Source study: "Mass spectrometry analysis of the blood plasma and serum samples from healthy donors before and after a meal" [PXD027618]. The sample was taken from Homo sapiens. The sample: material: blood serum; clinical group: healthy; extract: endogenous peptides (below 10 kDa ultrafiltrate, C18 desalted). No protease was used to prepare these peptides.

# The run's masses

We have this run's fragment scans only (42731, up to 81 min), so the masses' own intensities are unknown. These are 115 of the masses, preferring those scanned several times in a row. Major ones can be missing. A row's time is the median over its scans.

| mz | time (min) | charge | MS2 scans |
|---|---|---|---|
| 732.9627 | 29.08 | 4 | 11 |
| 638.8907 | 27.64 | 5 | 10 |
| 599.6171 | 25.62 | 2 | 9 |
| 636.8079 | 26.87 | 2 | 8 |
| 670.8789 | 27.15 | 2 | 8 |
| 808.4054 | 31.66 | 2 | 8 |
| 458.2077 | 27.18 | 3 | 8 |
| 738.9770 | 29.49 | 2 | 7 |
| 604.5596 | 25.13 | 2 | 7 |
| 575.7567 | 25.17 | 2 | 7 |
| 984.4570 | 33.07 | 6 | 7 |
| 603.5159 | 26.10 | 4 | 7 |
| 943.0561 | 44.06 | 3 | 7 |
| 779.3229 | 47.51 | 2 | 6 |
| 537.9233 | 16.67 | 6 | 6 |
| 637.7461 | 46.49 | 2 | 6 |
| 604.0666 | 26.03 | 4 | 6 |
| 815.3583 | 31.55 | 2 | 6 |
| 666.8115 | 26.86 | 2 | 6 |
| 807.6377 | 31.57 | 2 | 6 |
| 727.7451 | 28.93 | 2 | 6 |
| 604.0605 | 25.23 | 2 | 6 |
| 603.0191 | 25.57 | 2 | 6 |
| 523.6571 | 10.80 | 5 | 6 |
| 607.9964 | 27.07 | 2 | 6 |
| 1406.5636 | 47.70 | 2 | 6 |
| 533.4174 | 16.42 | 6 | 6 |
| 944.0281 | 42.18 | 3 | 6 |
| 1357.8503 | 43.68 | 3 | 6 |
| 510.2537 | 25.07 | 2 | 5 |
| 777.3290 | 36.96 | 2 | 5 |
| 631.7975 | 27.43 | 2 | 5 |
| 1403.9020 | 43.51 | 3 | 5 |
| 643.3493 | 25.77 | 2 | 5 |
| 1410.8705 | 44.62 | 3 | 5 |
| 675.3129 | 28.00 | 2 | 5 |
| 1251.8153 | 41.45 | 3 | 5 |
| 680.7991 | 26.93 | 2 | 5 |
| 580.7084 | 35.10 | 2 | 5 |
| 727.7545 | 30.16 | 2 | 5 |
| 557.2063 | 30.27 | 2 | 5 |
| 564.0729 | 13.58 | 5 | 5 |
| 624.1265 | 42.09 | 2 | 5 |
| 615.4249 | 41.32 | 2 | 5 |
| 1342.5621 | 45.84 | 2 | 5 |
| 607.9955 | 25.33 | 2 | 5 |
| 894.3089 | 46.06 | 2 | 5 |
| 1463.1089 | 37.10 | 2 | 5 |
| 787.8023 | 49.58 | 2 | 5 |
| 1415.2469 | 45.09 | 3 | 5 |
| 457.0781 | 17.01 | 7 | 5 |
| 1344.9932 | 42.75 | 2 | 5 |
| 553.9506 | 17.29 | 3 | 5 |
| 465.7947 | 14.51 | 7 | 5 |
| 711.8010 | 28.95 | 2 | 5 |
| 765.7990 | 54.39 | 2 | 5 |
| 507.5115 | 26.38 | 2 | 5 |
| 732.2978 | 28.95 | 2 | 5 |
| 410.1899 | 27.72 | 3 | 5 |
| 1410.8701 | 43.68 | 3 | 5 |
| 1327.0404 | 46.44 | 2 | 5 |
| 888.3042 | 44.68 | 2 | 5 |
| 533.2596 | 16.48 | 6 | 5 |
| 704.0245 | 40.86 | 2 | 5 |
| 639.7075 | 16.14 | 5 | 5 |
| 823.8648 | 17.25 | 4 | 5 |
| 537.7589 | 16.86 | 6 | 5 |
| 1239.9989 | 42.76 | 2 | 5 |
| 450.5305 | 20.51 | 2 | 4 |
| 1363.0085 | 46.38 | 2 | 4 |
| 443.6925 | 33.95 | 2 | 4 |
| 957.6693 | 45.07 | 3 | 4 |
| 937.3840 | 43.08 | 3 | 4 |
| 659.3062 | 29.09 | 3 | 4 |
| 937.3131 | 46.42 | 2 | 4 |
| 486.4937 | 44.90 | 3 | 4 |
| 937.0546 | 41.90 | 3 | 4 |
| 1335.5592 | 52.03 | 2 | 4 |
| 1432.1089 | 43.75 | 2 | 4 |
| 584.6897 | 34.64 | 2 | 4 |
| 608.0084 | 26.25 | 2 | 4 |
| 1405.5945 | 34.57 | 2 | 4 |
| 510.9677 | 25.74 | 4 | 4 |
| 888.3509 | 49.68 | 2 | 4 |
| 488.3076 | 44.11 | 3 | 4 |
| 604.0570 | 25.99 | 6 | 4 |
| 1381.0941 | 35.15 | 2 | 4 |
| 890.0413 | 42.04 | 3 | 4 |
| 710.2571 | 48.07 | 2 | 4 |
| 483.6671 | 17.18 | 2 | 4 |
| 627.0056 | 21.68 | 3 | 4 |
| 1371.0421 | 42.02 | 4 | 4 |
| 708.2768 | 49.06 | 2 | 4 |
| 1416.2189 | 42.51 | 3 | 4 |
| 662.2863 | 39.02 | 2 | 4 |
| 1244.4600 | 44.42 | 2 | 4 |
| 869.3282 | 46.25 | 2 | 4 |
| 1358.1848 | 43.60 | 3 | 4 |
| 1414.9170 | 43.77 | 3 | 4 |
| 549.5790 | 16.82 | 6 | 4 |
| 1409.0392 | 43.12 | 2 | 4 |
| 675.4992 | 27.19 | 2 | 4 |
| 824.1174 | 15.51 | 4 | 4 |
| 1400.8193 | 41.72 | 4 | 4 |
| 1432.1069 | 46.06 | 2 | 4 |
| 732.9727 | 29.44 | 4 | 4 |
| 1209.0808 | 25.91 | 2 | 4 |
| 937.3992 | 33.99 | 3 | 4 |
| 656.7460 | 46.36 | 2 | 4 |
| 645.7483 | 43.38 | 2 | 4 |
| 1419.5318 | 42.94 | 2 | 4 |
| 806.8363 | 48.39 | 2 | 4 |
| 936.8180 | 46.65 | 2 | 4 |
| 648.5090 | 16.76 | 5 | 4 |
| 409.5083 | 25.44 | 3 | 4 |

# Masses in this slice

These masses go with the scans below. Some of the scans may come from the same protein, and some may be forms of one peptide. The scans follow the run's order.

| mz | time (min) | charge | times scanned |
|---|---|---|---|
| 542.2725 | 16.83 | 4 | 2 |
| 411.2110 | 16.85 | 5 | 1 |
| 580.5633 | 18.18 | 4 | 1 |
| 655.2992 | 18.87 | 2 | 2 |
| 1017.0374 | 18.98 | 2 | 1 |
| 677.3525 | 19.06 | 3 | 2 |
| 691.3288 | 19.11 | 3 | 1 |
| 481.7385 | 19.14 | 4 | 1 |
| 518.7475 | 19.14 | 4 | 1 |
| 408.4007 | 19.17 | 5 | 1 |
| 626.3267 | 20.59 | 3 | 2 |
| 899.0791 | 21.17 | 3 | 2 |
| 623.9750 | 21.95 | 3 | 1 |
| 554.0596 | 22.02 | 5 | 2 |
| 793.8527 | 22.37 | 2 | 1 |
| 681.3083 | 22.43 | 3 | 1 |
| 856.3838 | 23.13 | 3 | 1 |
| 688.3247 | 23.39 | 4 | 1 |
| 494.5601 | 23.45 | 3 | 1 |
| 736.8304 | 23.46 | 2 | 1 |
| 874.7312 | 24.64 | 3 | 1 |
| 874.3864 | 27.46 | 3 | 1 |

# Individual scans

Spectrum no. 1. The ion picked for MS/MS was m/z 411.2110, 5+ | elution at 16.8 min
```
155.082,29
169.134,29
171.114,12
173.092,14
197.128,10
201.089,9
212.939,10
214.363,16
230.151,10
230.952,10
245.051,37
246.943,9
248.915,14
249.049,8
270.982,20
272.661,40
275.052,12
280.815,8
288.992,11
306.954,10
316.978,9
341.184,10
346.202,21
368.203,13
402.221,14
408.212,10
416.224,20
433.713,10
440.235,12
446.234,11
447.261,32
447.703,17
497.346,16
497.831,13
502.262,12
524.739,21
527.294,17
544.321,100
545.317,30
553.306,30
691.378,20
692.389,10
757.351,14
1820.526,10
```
Call: TKESSSHHPGIAEFPSRGK
Match confidence: very likely
Source protein: Fibrinogen alpha chain (FGA, P02671)
Peak labels: b2 = 230.15, y5²⁺ = 272.66, b3-H2O = 341.18, y6²⁺ = 346.20, y8²⁺ = 446.23, y4 = 447.26, b8²⁺ = 447.70, b10²⁺ = 524.74, y5-NH3 = 527.29, y5 = 544.32, y6 = 691.38, b7 = 757.35

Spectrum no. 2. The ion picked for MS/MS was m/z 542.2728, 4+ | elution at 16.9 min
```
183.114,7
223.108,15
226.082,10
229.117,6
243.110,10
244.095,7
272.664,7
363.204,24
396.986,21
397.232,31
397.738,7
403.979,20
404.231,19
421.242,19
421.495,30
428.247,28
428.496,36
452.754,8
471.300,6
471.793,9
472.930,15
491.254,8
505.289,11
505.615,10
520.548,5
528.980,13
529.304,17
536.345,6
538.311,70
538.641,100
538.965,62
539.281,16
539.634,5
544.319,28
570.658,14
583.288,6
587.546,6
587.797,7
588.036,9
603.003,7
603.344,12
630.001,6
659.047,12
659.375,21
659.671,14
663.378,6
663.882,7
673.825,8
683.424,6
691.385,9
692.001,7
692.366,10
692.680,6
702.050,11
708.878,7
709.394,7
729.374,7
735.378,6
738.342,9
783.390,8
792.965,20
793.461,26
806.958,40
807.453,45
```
Relative to scan 1, this peptide measures about 114.04 Da heavier. The peaks in common include scan 1's y5, y5²⁺ and y6.
Call: NTKESSSHHPGIAEFPSRGK
Match confidence: toss-up
Source protein: Fibrinogen alpha chain (FGA, P02671), if the peptide is right
Peak labels: y5²⁺ = 272.66, y5 = 544.32, b13²⁺ = 673.83, y6 = 691.39, b14²⁺ = 738.34

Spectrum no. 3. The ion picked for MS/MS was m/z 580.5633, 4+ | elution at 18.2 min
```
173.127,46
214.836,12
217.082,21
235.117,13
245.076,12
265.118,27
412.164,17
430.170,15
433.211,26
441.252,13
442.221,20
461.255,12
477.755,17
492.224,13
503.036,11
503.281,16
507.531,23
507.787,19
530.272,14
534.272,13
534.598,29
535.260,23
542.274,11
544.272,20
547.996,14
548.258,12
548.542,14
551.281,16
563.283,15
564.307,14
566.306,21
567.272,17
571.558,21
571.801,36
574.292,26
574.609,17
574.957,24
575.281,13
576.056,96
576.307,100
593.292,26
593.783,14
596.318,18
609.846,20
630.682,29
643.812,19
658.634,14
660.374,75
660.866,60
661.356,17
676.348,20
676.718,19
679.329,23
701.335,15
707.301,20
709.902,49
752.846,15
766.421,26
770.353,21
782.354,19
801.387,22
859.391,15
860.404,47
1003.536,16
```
Call: EYHTEKLVTSKGDKELRTGK
Match confidence: very likely
Source protein: Fibrinogen alpha chain (FGA, P02671)
Peak labels: a2 = 265.12, b3-H2O = 412.16, b3 = 430.17, b7-H2O²⁺ = 442.22, y18⁴⁺ = 507.53, y18⁴⁺ M+1 = 507.79, b9-H2O²⁺ = 542.27, b9²⁺ = 551.28, precursor-H2O⁴⁺ = 576.06, precursor-NH3⁴⁺ = 576.31, y11²⁺ = 609.85, y17³⁺ = 630.68, y12²⁺ = 660.37, y13²⁺ = 709.90, b6-H2O = 770.35, y9 = 1003.54

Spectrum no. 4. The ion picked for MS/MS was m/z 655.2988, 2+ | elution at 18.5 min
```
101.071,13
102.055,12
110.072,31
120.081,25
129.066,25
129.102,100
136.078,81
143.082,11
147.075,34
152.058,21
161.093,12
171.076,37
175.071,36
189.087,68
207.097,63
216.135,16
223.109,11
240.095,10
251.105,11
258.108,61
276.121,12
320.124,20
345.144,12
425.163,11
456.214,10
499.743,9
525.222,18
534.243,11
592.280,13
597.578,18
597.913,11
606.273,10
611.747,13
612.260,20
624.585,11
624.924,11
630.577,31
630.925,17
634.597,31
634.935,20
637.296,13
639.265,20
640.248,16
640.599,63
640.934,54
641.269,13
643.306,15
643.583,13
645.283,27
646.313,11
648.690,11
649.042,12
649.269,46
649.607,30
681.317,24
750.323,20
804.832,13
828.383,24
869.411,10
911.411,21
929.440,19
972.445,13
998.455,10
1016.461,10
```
Call: SSYSKQFTSSTS
Match confidence: near certain
Source protein: Fibrinogen alpha chain (FGA, P02671)
Peak labels: immonium Q = 101.07, immonium F = 120.08, immonium Y = 136.08, a2 = 147.08, b2 = 175.07, y2-H2O = 189.09, y2 = 207.10, y3-H2O = 276.12, b3-H2O = 320.12, b4 = 425.16, b8-H2O²⁺ = 456.21, b6 = 681.32, b7 = 828.38, b8-H2O = 911.41, b8 = 929.44, y9 = 972.45, b9-H2O = 998.46, b9 = 1016.46

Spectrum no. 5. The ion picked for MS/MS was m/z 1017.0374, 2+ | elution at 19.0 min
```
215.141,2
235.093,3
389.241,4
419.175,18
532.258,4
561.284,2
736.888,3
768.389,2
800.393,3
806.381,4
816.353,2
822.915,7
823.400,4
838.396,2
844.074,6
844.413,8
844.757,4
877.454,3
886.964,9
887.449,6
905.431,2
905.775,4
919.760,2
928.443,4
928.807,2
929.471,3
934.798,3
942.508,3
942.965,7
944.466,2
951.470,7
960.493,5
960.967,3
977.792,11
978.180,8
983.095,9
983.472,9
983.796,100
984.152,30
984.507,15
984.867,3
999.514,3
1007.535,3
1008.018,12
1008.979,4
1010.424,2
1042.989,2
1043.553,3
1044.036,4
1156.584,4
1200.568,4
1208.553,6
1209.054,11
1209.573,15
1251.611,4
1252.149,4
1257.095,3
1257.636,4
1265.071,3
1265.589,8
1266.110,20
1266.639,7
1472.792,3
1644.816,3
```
Call: REYHTEKLVTSKGDKEL
Match confidence: very likely
Source protein: Fibrinogen alpha chain (FGA, P02671)
Peak labels: y3 = 389.24, y5 = 561.28, b12²⁺ = 736.89, b6 = 816.35, b14²⁺ = 822.92, y8 = 877.45, b15²⁺ = 886.96, b16-NH3²⁺ = 942.97, b7 = 944.47, b16²⁺ = 951.47, precursor-H2O²⁺ = 1008.02, b9 = 1156.58, b10 = 1257.64, b12 = 1472.79, b14 = 1644.82

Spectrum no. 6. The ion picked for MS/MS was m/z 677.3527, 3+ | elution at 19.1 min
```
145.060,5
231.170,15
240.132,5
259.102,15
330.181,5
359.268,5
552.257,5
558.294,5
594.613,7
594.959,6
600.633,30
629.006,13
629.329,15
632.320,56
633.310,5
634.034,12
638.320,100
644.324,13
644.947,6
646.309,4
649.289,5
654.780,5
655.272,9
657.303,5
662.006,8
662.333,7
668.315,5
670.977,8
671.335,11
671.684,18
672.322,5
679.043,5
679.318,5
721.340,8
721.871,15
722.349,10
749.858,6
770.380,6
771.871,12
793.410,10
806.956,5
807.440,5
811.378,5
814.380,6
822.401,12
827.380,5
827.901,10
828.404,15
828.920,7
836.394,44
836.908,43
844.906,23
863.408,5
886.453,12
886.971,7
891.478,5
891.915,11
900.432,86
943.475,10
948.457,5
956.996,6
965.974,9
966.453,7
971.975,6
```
Call: SGNVSPGTRREYHTEKLV
Match confidence: very likely
Source protein: Fibrinogen alpha chain (FGA, P02671)
Peak labels: b2 = 145.06, y2 = 231.17, b3 = 259.10, y3 = 359.27, y16³⁺ = 629.33, precursor-NH3³⁺ = 671.68, b13²⁺ = 721.34, b14²⁺ = 771.87, b15-H2O²⁺ = 827.38, b15²⁺ = 836.39, b16-NH3²⁺ = 891.92, b16²⁺ = 900.43, b17-NH3²⁺ = 948.46, b17²⁺ = 957.00

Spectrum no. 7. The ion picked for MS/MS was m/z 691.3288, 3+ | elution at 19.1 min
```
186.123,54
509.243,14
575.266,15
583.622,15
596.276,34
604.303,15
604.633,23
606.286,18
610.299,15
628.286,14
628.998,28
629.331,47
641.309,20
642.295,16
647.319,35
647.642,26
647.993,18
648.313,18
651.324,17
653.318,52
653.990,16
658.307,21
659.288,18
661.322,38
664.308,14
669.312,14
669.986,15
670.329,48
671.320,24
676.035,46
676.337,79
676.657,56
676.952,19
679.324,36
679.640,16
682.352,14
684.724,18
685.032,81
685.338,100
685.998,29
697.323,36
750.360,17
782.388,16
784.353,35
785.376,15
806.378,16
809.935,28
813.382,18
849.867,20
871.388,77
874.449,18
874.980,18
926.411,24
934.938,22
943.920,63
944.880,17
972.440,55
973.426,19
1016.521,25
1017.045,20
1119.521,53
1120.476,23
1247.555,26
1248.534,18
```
Call: GKSSSYSKQFTSSTSYNRG
Match confidence: near certain
Source protein: Fibrinogen alpha chain (FGA, P02671)
Peak labels: b2 = 186.12, y4 = 509.24, y5 = 596.28, y6-H2O = 679.32, b7 = 697.32, y7 = 784.35, y14²⁺ = 813.38, y8 = 871.39, y17-H2O²⁺ = 934.94, y17²⁺ = 943.92, y9 = 972.44, y10 = 1119.52, y11 = 1247.56

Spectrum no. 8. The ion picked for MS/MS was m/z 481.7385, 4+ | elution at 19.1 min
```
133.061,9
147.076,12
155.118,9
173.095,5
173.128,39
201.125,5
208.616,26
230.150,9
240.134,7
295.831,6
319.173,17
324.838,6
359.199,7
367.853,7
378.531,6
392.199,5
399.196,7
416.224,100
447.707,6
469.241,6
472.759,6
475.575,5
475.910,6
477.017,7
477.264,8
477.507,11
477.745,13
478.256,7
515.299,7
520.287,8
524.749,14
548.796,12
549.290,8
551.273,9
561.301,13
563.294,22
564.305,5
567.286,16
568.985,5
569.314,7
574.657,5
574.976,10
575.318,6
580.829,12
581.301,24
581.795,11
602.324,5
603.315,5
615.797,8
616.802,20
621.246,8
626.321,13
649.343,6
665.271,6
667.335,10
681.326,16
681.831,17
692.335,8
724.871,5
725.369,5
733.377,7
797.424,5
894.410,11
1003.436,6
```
Compared with scan 1, this peptide measures about 128.09 Da lighter. Recurring here: scan 1's b2, b8²⁺ and b10²⁺. Shifted by that mass, divided by the ion's charge: that scan's y4 to 319.17 (y3 here), y5 to 416.22 (y4 here), y5²⁺ to 208.62 (y4²⁺ here), y6 to 563.29 (y5 here).
Call: TKESSSHHPGIAEFPSRG
Match confidence: very likely
Source protein: Fibrinogen alpha chain (FGA, P02671)
Peak labels: y4²⁺ = 208.62, b2 = 230.15, y3 = 319.17, b3 = 359.20, y4-NH3 = 399.20, y4 = 416.22, b8²⁺ = 447.71, b10²⁺ = 524.75, y5 = 563.29, b12²⁺ = 616.80, b13²⁺ = 681.33, b13²⁺ M+1 = 681.83, y6 = 692.34, b8 = 894.41

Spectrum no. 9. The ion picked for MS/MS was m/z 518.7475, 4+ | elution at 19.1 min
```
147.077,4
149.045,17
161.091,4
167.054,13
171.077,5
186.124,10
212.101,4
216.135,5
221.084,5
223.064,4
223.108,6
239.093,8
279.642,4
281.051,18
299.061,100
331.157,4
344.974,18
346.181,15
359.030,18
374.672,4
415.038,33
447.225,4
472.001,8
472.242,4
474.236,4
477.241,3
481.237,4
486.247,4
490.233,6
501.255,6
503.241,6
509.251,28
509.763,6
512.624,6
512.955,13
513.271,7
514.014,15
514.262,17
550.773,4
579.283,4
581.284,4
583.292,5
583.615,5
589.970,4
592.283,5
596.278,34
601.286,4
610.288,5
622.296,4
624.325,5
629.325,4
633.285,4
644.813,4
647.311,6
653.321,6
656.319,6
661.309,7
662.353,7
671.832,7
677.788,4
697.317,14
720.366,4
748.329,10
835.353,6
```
Same neutral mass as scan 7, in a different charge state and at about the same time. The peaks in common include that scan's b2, b7, y4 and y5.
Call: GKSSSYSKQFTSSTSYNRG
Match confidence: near certain
Source protein: Fibrinogen alpha chain (FGA, P02671)
Peak labels: b2 = 186.12, y3 = 346.18, b5 = 447.23, b9²⁺ = 477.24, y4 = 509.25, b10²⁺ = 550.77, b6-H2O = 592.28, y5 = 596.28, b11²⁺ = 601.29, b6 = 610.29, b12²⁺ = 644.81, b7 = 697.32

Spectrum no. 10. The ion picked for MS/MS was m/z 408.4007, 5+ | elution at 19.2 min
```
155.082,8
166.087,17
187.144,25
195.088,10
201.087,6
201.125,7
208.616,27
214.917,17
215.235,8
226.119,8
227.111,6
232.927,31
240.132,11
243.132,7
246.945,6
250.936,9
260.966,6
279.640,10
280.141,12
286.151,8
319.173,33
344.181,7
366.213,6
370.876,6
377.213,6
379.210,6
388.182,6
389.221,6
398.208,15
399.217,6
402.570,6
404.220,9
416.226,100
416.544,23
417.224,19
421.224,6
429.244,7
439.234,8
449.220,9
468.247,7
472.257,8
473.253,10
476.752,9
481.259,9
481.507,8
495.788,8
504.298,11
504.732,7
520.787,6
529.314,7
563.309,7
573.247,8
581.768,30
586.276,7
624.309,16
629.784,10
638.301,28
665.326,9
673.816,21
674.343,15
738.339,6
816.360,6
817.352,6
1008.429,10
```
Relative to scan 8, the neutral mass is about 114.04 Da heavier. The peaks in common include scan 8's y3, y4 and y4²⁺. Moved by the same mass, divided by the ion's charge: scan 8's b8²⁺ to 504.73 (b9²⁺ here), b10²⁺ to 581.77 (b11²⁺ here), b12²⁺ to 673.82 (b13²⁺ here), b13²⁺ to 738.34 (b14²⁺ here).
Call: NTKESSSHHPGIAEFPSRG
Match confidence: very likely
Source protein: Fibrinogen alpha chain (FGA, P02671)
Peak labels: y4²⁺ = 208.62, y3 = 319.17, b11³⁺ = 388.18, y4-H2O = 398.21, y4 = 416.23, int(PGIAE) = 468.25, b9²⁺ = 504.73, b11-NH3²⁺ = 573.25, b11²⁺ = 581.77, b12-NH3²⁺ = 629.78, b12²⁺ = 638.30, b13-NH3²⁺ = 665.33, b13²⁺ = 673.82, b14²⁺ = 738.34, b9 = 1008.43

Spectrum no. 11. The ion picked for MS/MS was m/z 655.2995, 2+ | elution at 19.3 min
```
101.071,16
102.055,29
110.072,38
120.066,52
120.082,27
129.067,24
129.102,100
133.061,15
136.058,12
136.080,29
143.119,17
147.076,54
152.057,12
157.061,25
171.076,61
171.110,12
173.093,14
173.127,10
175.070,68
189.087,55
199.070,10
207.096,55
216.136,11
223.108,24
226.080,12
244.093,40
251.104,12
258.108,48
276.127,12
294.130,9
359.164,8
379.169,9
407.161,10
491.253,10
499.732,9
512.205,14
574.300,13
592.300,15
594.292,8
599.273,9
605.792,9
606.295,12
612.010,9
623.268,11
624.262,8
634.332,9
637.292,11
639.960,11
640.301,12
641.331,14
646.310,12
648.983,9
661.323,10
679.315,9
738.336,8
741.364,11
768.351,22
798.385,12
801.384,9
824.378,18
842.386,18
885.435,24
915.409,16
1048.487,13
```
Call: SSSYSKQFTSST
Match confidence: near certain
Source protein: Fibrinogen alpha chain (FGA, P02671)
Peak labels: immonium Q = 101.07, y1-H2O = 102.06, y1 = 120.07, immonium F = 120.08, a2 = 147.08, b2-H2O = 157.06, b2 = 175.07, y2-H2O = 189.09, y2 = 207.10, int(SK) = 216.14, int(SY-CO) = 223.11, b3-H2O = 244.09, int(SY) = 251.10, y3 = 294.13, b4-H2O = 407.16, b9-H2O²⁺ = 499.73, b5 = 512.21, b6-NH3 = 623.27, b6 = 640.30, b7 = 768.35, y7 = 798.39, y8 = 885.44, b8 = 915.41, y9 = 1048.49

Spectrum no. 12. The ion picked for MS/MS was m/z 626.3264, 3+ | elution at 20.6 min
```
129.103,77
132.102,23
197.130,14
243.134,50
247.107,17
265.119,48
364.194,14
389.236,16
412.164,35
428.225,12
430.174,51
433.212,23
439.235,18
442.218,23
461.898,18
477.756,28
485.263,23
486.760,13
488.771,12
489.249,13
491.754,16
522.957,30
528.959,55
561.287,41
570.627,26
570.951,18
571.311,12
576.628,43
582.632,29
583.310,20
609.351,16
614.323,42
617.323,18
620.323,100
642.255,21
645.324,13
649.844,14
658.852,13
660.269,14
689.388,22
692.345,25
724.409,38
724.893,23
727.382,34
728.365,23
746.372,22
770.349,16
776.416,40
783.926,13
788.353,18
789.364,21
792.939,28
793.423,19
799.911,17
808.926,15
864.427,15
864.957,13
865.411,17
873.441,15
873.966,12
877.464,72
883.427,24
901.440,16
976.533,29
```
Relative to scan 5, the neutral mass is about 156.10 Da lighter. The peaks in common include scan 5's y3, y5 and y8. Shifted by that mass, divided by the ion's charge: scan 5's b7 to 788.35 (b6 here), b12²⁺ to 658.85 (b11²⁺ here), b15²⁺ to 808.93 (b14²⁺ here).
Call: EYHTEKLVTSKGDKEL
Match confidence: near certain
Source protein: Fibrinogen alpha chain (FGA, P02671)
Peak labels: y1 = 132.10, y2-H2O = 243.13, a2 = 265.12, y3 = 389.24, b3-H2O = 412.16, b3 = 430.17, y8²⁺ = 439.24, b7-H2O²⁺ = 442.22, y9²⁺ = 488.77, b8-H2O²⁺ = 491.75, y14³⁺ = 528.96, y5 = 561.29, y15³⁺ = 583.31, y11²⁺ = 609.35, precursor-H2O³⁺ = 620.32, b5-H2O = 642.26, b11-H2O²⁺ = 649.84, b11²⁺ = 658.85, b5 = 660.27, y6 = 689.39, y13²⁺ = 724.41, b6-H2O = 770.35, y7 = 776.42, y14-H2O²⁺ = 783.93, b6 = 788.35, y14²⁺ = 792.94, b14-H2O²⁺ = 799.91, b14²⁺ = 808.93, b15-H2O²⁺ = 864.43, b15²⁺ = 873.44, y8 = 877.46, b7-H2O = 883.43, b7 = 901.44, y9 = 976.53

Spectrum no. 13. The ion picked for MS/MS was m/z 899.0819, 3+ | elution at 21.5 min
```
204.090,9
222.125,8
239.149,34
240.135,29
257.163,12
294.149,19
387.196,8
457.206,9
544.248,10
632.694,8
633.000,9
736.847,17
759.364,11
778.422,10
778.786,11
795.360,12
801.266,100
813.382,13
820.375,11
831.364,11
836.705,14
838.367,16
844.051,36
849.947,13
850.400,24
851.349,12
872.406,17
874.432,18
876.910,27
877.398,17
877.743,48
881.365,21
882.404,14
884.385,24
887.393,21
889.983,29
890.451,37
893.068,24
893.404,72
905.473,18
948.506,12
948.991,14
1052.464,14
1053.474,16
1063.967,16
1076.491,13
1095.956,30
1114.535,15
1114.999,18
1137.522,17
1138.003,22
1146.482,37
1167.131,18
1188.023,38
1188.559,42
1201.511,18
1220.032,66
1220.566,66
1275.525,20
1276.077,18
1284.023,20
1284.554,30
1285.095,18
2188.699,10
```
Call: KQFTSSTSYNRGDSTFESKSYKM[Oxidation]
Match confidence: very likely
Source protein: Fibrinogen alpha chain (FGA, P02671)
Peak labels: b2-H2O = 239.15, b2-NH3 = 240.14, b2 = 257.16, y2 = 294.15, b3-NH3 = 387.20, y3 = 457.21, y4 = 544.25, b13²⁺ = 736.85, y6 = 759.36, b8-NH3 = 850.40, precursor-CH4SO³⁺ = 877.74, precursor-H2O³⁺ = 893.07, precursor-NH3³⁺ = 893.40, y18²⁺ = 1052.46, b19²⁺ = 1076.49, y20-H2O²⁺ = 1137.52, y20-NH3²⁺ = 1138.00, y21²⁺ = 1220.03

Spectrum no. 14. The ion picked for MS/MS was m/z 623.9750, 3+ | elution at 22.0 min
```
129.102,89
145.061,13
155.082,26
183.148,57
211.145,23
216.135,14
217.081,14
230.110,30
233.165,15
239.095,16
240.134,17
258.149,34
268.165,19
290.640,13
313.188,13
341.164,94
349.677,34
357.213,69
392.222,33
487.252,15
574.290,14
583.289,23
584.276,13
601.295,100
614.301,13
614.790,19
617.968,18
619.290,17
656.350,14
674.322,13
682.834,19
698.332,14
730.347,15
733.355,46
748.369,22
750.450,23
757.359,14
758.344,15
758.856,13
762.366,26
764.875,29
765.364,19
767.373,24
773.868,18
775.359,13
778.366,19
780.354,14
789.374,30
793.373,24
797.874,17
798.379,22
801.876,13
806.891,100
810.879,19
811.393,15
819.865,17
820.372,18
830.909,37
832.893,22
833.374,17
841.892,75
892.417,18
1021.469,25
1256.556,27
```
Call: SGIFTNTKESSSHHPGIA
Match confidence: very likely
Source protein: Fibrinogen alpha chain (FGA, P02671)
Peak labels: b2 = 145.06, b3-H2O = 240.13, b3 = 258.15, int(PGI) = 268.17, y4 = 357.21, precursor-H2O³⁺ = 617.97, y13-NH3²⁺ = 674.32, y13²⁺ = 682.83, y14²⁺ = 733.36, b14²⁺ = 757.36, y15-NH3²⁺ = 798.38, y15²⁺ = 806.89, y9 = 892.42, y10 = 1021.47

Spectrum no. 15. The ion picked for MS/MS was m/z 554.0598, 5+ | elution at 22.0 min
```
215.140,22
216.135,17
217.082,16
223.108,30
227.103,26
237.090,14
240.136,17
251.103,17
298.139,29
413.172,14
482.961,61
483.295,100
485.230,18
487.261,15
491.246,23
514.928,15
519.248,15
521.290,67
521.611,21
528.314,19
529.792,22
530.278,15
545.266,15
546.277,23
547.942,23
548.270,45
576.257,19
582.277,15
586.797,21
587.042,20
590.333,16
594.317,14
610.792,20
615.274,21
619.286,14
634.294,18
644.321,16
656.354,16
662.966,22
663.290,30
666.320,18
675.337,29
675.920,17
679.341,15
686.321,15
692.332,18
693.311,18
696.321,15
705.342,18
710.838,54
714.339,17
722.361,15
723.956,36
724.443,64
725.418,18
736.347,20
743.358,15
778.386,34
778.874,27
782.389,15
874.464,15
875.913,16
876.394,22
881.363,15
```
Call: KQFTSSTSYNRGDSTFESKSYKM[Oxidation]A
Match confidence: toss-up
Source protein: Fibrinogen alpha chain (FGA, P02671), if the peptide is right
Peak labels: y2 = 237.09, b2-NH3 = 240.14, b4-H2O = 487.26, y5 = 615.27, y17³⁺ = 662.97, b6 = 679.34, y12-H2O²⁺ = 696.32

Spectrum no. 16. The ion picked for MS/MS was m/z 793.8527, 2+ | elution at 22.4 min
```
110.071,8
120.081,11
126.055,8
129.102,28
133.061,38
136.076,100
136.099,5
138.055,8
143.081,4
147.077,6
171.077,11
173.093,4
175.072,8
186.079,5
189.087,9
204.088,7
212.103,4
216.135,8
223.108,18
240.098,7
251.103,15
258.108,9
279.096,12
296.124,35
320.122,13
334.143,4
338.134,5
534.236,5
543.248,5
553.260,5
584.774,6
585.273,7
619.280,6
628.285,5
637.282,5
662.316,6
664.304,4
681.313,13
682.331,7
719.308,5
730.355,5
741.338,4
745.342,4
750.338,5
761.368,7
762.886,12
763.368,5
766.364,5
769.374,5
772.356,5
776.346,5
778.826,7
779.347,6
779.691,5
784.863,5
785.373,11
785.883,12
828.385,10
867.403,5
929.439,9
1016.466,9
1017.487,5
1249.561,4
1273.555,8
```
Relative to scan 4, the neutral mass is about 277.11 Da heavier. Recurring here: that scan's b2, b6, b7, b8 and b9. Moved by the same mass: scan 4's y9 to 1249.56 (y11 here).
Call: SSYSKQFTSSTSYN
Match confidence: near certain
Source protein: Fibrinogen alpha chain (FGA, P02671)
Peak labels: immonium F = 120.08, y1 = 133.06, immonium Y = 136.08, a2 = 147.08, int(TS-H2O) = 171.08, b2 = 175.07, int(TS) = 189.09, int(SK) = 216.14, int(SY-CO) = 223.11, int(SY) = 251.10, y2-NH3 = 279.10, y2 = 296.12, b3-H2O = 320.12, b3 = 338.13, b10-H2O²⁺ = 543.25, b5 = 553.26, b12-H2O²⁺ = 637.28, b6-NH3 = 664.30, b6 = 681.31, b13-NH3²⁺ = 719.31, y13-H2O²⁺ = 741.34, y13²⁺ = 750.34, b7 = 828.39, b8 = 929.44, b9 = 1016.47, y11 = 1249.56, b12-H2O = 1273.56

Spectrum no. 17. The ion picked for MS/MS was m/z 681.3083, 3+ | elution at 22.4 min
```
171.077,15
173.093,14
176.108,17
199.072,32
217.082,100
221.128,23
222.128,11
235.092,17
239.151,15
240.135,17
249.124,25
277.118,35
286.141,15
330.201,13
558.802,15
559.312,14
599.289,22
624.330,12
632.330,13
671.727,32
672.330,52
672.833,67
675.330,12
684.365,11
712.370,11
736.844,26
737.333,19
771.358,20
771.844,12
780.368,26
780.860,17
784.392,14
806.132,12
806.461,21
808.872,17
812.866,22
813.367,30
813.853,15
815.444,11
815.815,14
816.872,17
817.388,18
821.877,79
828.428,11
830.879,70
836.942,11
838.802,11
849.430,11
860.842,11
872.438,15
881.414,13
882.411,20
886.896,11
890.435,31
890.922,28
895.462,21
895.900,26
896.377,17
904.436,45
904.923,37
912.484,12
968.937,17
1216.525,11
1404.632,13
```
Call: KQFTSSTSYNRGDSTFES
Match confidence: very likely
Source protein: Fibrinogen alpha chain (FGA, P02671)
Peak labels: y2-H2O = 217.08, y2 = 235.09, b2-H2O = 239.15, b2-NH3 = 240.14, b13²⁺ = 736.84, b14-H2O²⁺ = 771.36, b14-NH3²⁺ = 771.84, b14²⁺ = 780.37, b15-H2O²⁺ = 821.88, b15²⁺ = 830.88, b16-NH3²⁺ = 895.90, b17²⁺ = 968.94

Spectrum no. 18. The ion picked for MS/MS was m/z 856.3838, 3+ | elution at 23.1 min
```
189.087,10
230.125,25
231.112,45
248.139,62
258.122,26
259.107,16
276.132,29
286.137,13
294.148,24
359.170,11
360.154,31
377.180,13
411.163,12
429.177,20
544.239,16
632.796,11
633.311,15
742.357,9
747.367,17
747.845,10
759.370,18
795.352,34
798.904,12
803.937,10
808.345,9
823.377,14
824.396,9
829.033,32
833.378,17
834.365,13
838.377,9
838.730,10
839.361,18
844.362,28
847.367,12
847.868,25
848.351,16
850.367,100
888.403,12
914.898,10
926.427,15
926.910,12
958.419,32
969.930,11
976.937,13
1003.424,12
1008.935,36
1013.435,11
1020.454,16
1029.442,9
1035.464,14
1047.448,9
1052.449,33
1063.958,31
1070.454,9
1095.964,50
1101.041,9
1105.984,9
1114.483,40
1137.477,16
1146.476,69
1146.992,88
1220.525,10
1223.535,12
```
Relative to scan 13, the neutral mass is about 128.09 Da lighter. Shared peaks include that scan's y2, y4, y6 and y18²⁺.
Call: QFTSSTSYNRGDSTFESKSYKM[Oxidation]
Match confidence: near certain
Source protein: Fibrinogen alpha chain (FGA, P02671)
Peak labels: int(TS) = 189.09, a2 = 248.14, b2-H2O = 258.12, b2-NH3 = 259.11, b2 = 276.13, y2 = 294.15, b3-H2O = 359.17, b3-NH3 = 360.15, b3 = 377.18, y4 = 544.24, y6-NH3 = 742.36, y6 = 759.37, y14²⁺ = 833.38, precursor-H2O³⁺ = 850.37, y7 = 888.40, y15²⁺ = 914.90, y16²⁺ = 958.42, y17-CH4SO²⁺ = 976.94, b18-H2O²⁺ = 1003.42, y17²⁺ = 1008.94, y18-CH4SO²⁺ = 1020.45, y8 = 1035.46, b19-NH3²⁺ = 1047.45, y18²⁺ = 1052.45, y19²⁺ = 1095.96, b20²⁺ = 1137.48, y20²⁺ = 1146.48, y10 = 1223.54

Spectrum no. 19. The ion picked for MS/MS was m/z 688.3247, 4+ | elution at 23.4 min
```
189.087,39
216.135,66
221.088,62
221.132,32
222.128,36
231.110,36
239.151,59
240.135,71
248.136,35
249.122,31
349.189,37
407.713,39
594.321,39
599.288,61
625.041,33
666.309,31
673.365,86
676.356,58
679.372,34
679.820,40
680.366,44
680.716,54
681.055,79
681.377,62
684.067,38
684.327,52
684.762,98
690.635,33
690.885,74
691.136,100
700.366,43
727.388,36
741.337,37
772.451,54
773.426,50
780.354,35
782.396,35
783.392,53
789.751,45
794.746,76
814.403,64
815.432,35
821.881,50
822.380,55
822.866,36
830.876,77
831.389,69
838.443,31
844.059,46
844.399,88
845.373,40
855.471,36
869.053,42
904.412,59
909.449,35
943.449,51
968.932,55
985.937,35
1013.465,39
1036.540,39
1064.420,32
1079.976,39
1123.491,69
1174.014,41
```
Compared with scan 17, this peptide measures about 708.37 Da heavier. Shared peaks include scan 17's b14²⁺, b15²⁺ and b17²⁺. Moved by the same mass: that scan's y2 to 943.45 (y8 here).
Call: KQFTSSTSYNRGDSTFESKSYKMA
Match confidence: near certain
Source protein: Fibrinogen alpha chain (FGA, P02671)
Peak labels: b2-H2O = 239.15, b2-NH3 = 240.14, y3 = 349.19, y7²⁺ = 407.71, y5 = 599.29, precursor-NH3⁴⁺ = 684.07, y6 = 727.39, b14²⁺ = 780.35, y7 = 814.40, b15-H2O²⁺ = 821.88, b15-NH3²⁺ = 822.38, b15²⁺ = 830.88, b22³⁺ = 844.06, b22³⁺ M+1 = 844.40, b16²⁺ = 904.41, y8 = 943.45, b17²⁺ = 968.93, y17²⁺ = 985.94, b9-NH3 = 1013.47, y19²⁺ = 1079.98, y20²⁺ = 1123.49, y21²⁺ = 1174.01

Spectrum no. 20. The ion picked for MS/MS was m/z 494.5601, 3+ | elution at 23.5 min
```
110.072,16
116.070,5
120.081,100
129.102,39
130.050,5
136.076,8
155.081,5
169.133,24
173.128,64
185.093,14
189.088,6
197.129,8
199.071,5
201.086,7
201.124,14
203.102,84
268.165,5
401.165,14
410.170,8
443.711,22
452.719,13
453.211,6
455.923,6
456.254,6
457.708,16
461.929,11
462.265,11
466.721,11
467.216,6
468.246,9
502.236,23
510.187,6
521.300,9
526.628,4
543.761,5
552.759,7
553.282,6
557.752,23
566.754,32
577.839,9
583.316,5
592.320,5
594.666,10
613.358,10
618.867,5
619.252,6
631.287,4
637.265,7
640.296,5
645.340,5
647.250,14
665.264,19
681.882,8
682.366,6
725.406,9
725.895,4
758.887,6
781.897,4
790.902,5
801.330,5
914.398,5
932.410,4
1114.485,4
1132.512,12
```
Call: ESSSHHPGIAEFPS
Match confidence: very likely
Source protein: Fibrinogen alpha chain (FGA, P02671)
Peak labels: immonium H = 110.07, immonium F = 120.08, int(PG) = 155.08, y2-H2O = 185.09, a2 = 189.09, b2-H2O = 199.07, int(AE) = 201.09, y2 = 203.10, int(PGI) = 268.17, b8-H2O²⁺ = 401.17, b8²⁺ = 410.17, b9-H2O²⁺ = 457.71, b9²⁺ = 466.72, int(PGIAE) = 468.25, b10²⁺ = 502.24, b5-H2O = 510.19, b11-H2O²⁺ = 557.75, b11²⁺ = 566.75, b12-H2O²⁺ = 631.29, a6 = 637.27, b12²⁺ = 640.30, b6-H2O = 647.25, b6 = 665.26, b8-H2O = 801.33, b9-H2O = 914.40, b9 = 932.41, b11-H2O = 1114.49, b11 = 1132.51

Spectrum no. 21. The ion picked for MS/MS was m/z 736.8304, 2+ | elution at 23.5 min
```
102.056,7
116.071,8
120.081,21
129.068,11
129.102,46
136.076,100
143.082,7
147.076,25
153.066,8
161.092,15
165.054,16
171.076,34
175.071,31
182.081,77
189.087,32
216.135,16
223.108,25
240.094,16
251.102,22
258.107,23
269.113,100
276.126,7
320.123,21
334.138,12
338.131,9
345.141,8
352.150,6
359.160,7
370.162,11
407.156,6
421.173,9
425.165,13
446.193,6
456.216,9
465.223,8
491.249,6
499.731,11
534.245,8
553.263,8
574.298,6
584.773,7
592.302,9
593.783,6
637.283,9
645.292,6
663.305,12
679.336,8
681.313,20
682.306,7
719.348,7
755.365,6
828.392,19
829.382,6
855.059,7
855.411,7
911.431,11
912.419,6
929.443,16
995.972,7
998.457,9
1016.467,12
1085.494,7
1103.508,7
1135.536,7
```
Relative to scan 16, this peptide measures about 114.04 Da lighter. Recurring here: scan 16's b2, b3, b5, b6, b7, b8 and b9. Shifted by that mass: scan 16's y2 to 182.08 (y1 here), y11 to 1135.54 (y10 here).
Call: SSYSKQFTSSTSY
Match confidence: near certain
Source protein: Fibrinogen alpha chain (FGA, P02671)
Peak labels: immonium F = 120.08, immonium Y = 136.08, a2 = 147.08, int(TS-CO) = 161.09, int(TS-H2O) = 171.08, b2 = 175.07, y1 = 182.08, int(TS) = 189.09, int(SK) = 216.14, y2-H2O = 251.10, y2 = 269.11, b3-H2O = 320.12, b3 = 338.13, y3-H2O = 352.15, y3 = 370.16, b4-H2O = 407.16, b4 = 425.17, b8-H2O²⁺ = 456.22, b8²⁺ = 465.22, b9-H2O²⁺ = 499.73, b5 = 553.26, b11-H2O²⁺ = 593.78, b12-H2O²⁺ = 637.28, b6-H2O = 663.31, b6 = 681.31, b7 = 828.39, b8-H2O = 911.43, b8-NH3 = 912.42, b8 = 929.44, b9-H2O = 998.46, b9 = 1016.47, b10-H2O = 1085.49, b10 = 1103.51, y10 = 1135.54

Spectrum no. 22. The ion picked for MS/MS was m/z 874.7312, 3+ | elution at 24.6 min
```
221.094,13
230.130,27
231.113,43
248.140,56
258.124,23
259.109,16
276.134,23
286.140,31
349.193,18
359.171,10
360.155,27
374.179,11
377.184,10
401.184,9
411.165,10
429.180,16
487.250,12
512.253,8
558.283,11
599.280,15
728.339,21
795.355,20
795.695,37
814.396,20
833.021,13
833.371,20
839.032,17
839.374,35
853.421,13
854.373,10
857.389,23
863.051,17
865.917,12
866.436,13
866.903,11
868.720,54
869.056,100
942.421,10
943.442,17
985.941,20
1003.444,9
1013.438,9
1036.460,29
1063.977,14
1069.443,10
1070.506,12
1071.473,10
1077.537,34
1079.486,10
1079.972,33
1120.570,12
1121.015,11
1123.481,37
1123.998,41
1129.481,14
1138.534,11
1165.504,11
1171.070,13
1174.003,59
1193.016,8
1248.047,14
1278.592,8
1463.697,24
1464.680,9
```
Compared with scan 19, this peptide measures about 128.10 Da lighter. Shared peaks include that scan's y3, y5, y7, y8, y17²⁺, y19²⁺, y20²⁺ and y21²⁺.
Call: QFTSSTSYNRGDSTFESKSYKMA
Match confidence: near certain
Source protein: Fibrinogen alpha chain (FGA, P02671)
Peak labels: y2 = 221.09, a2 = 248.14, b2-H2O = 258.12, b2-NH3 = 259.11, b2 = 276.13, y3 = 349.19, b3-H2O = 359.17, b3-NH3 = 360.16, b3 = 377.18, y4 = 512.25, y5 = 599.28, y14-NH3²⁺ = 795.36, y7 = 814.40, precursor-H2O³⁺ = 868.72, precursor-NH3³⁺ = 869.06, y16²⁺ = 942.42, y8 = 943.44, y17²⁺ = 985.94, b18-H2O²⁺ = 1003.44, y18²⁺ = 1036.46, y19-NH3²⁺ = 1071.47, y19²⁺ = 1079.97, y20²⁺ = 1123.48, y21-NH3²⁺ = 1165.50, y21²⁺ = 1174.00, b21-NH3²⁺ = 1193.02, y11 = 1278.59

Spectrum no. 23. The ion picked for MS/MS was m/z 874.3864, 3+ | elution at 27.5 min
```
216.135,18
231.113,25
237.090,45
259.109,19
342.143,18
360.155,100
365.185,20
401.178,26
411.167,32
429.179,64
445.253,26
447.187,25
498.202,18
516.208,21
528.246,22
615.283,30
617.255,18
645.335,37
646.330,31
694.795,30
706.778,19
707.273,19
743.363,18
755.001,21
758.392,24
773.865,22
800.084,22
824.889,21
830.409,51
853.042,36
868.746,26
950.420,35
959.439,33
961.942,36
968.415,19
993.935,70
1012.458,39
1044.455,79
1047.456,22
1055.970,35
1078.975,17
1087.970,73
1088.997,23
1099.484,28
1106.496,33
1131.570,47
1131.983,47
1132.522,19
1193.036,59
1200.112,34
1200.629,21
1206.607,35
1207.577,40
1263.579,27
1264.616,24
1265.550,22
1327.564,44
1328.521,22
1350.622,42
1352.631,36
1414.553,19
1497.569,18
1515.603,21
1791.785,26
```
Call: [Gln->pyro-Glu]-QFTSSTSYNRGDSTFESKSYKM[Oxidation]A
Match confidence: near certain
Source protein: Fibrinogen alpha chain (FGA, P02671)
Peak labels: int(SK) = 216.14, a2 = 231.11, y2 = 237.09, b2 = 259.11, b3-H2O = 342.14, b3 = 360.16, y3 = 365.19, b4-H2O = 429.18, b4 = 447.19, b5-H2O = 516.21, y4 = 528.25, y5 = 615.28, b6-H2O = 617.26, y6 = 743.36, y7 = 830.41, y16²⁺ = 950.42, y8 = 959.44, y17-CH4SO²⁺ = 961.94, y17²⁺ = 993.94, y18²⁺ = 1044.46, b19²⁺ = 1047.46, y19-H2O²⁺ = 1078.98, y19²⁺ = 1087.97, b21²⁺ = 1193.04, y10 = 1207.58, b12 = 1327.56

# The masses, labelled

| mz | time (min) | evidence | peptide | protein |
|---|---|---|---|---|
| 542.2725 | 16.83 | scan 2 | NTKESSSHHPGIAEFPSRGK (uncertain) | FGA, if the peptide is right |
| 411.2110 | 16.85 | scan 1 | TKESSSHHPGIAEFPSRGK | FGA |
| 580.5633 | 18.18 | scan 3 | EYHTEKLVTSKGDKELRTGK | FGA |
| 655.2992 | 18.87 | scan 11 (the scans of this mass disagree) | SSSYSKQFTSST | FGA |
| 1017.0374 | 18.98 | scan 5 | REYHTEKLVTSKGDKEL | FGA |
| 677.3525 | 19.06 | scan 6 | SGNVSPGTRREYHTEKLV | FGA |
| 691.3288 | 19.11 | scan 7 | GKSSSYSKQFTSSTSYNRG | FGA |
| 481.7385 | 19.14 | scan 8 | TKESSSHHPGIAEFPSRG | FGA |
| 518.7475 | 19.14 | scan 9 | GKSSSYSKQFTSSTSYNRG | FGA |
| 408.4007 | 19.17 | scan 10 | NTKESSSHHPGIAEFPSRG | FGA |
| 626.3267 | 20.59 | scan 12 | EYHTEKLVTSKGDKEL | FGA |
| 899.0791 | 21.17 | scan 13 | KQFTSSTSYNRGDSTFESKSYKM[Oxidation] | FGA |
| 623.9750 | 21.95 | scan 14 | SGIFTNTKESSSHHPGIA | FGA |
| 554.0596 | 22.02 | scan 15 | KQFTSSTSYNRGDSTFESKSYKM[Oxidation]A (uncertain) | FGA, if the peptide is right |
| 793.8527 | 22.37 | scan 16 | SSYSKQFTSSTSYN | FGA |
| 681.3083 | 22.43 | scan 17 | KQFTSSTSYNRGDSTFES | FGA |
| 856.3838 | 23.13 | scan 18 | QFTSSTSYNRGDSTFESKSYKM[Oxidation] | FGA |
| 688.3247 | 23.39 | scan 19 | KQFTSSTSYNRGDSTFESKSYKMA | FGA |
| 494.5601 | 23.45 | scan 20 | ESSSHHPGIAEFPS | FGA |
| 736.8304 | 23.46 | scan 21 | SSYSKQFTSSTSY | FGA |
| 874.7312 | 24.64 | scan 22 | QFTSSTSYNRGDSTFESKSYKMA | FGA |
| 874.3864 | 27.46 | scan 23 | [Gln->pyro-Glu]-QFTSSTSYNRGDSTFESKSYKM[Oxidation]A | FGA |

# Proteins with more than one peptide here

- Scans 1, 3, 4, 5, 6, 7, 8, 9, 10, 11, 12, 13, 14, 16, 17, 18, 19, 20, 21, 22 and 23: 19 peptides of Fibrinogen alpha chain (FGA, P02671). These scans cover residues 417-446 and 551-604 of its 866 residues. Scans 2 and 15 may belong here too.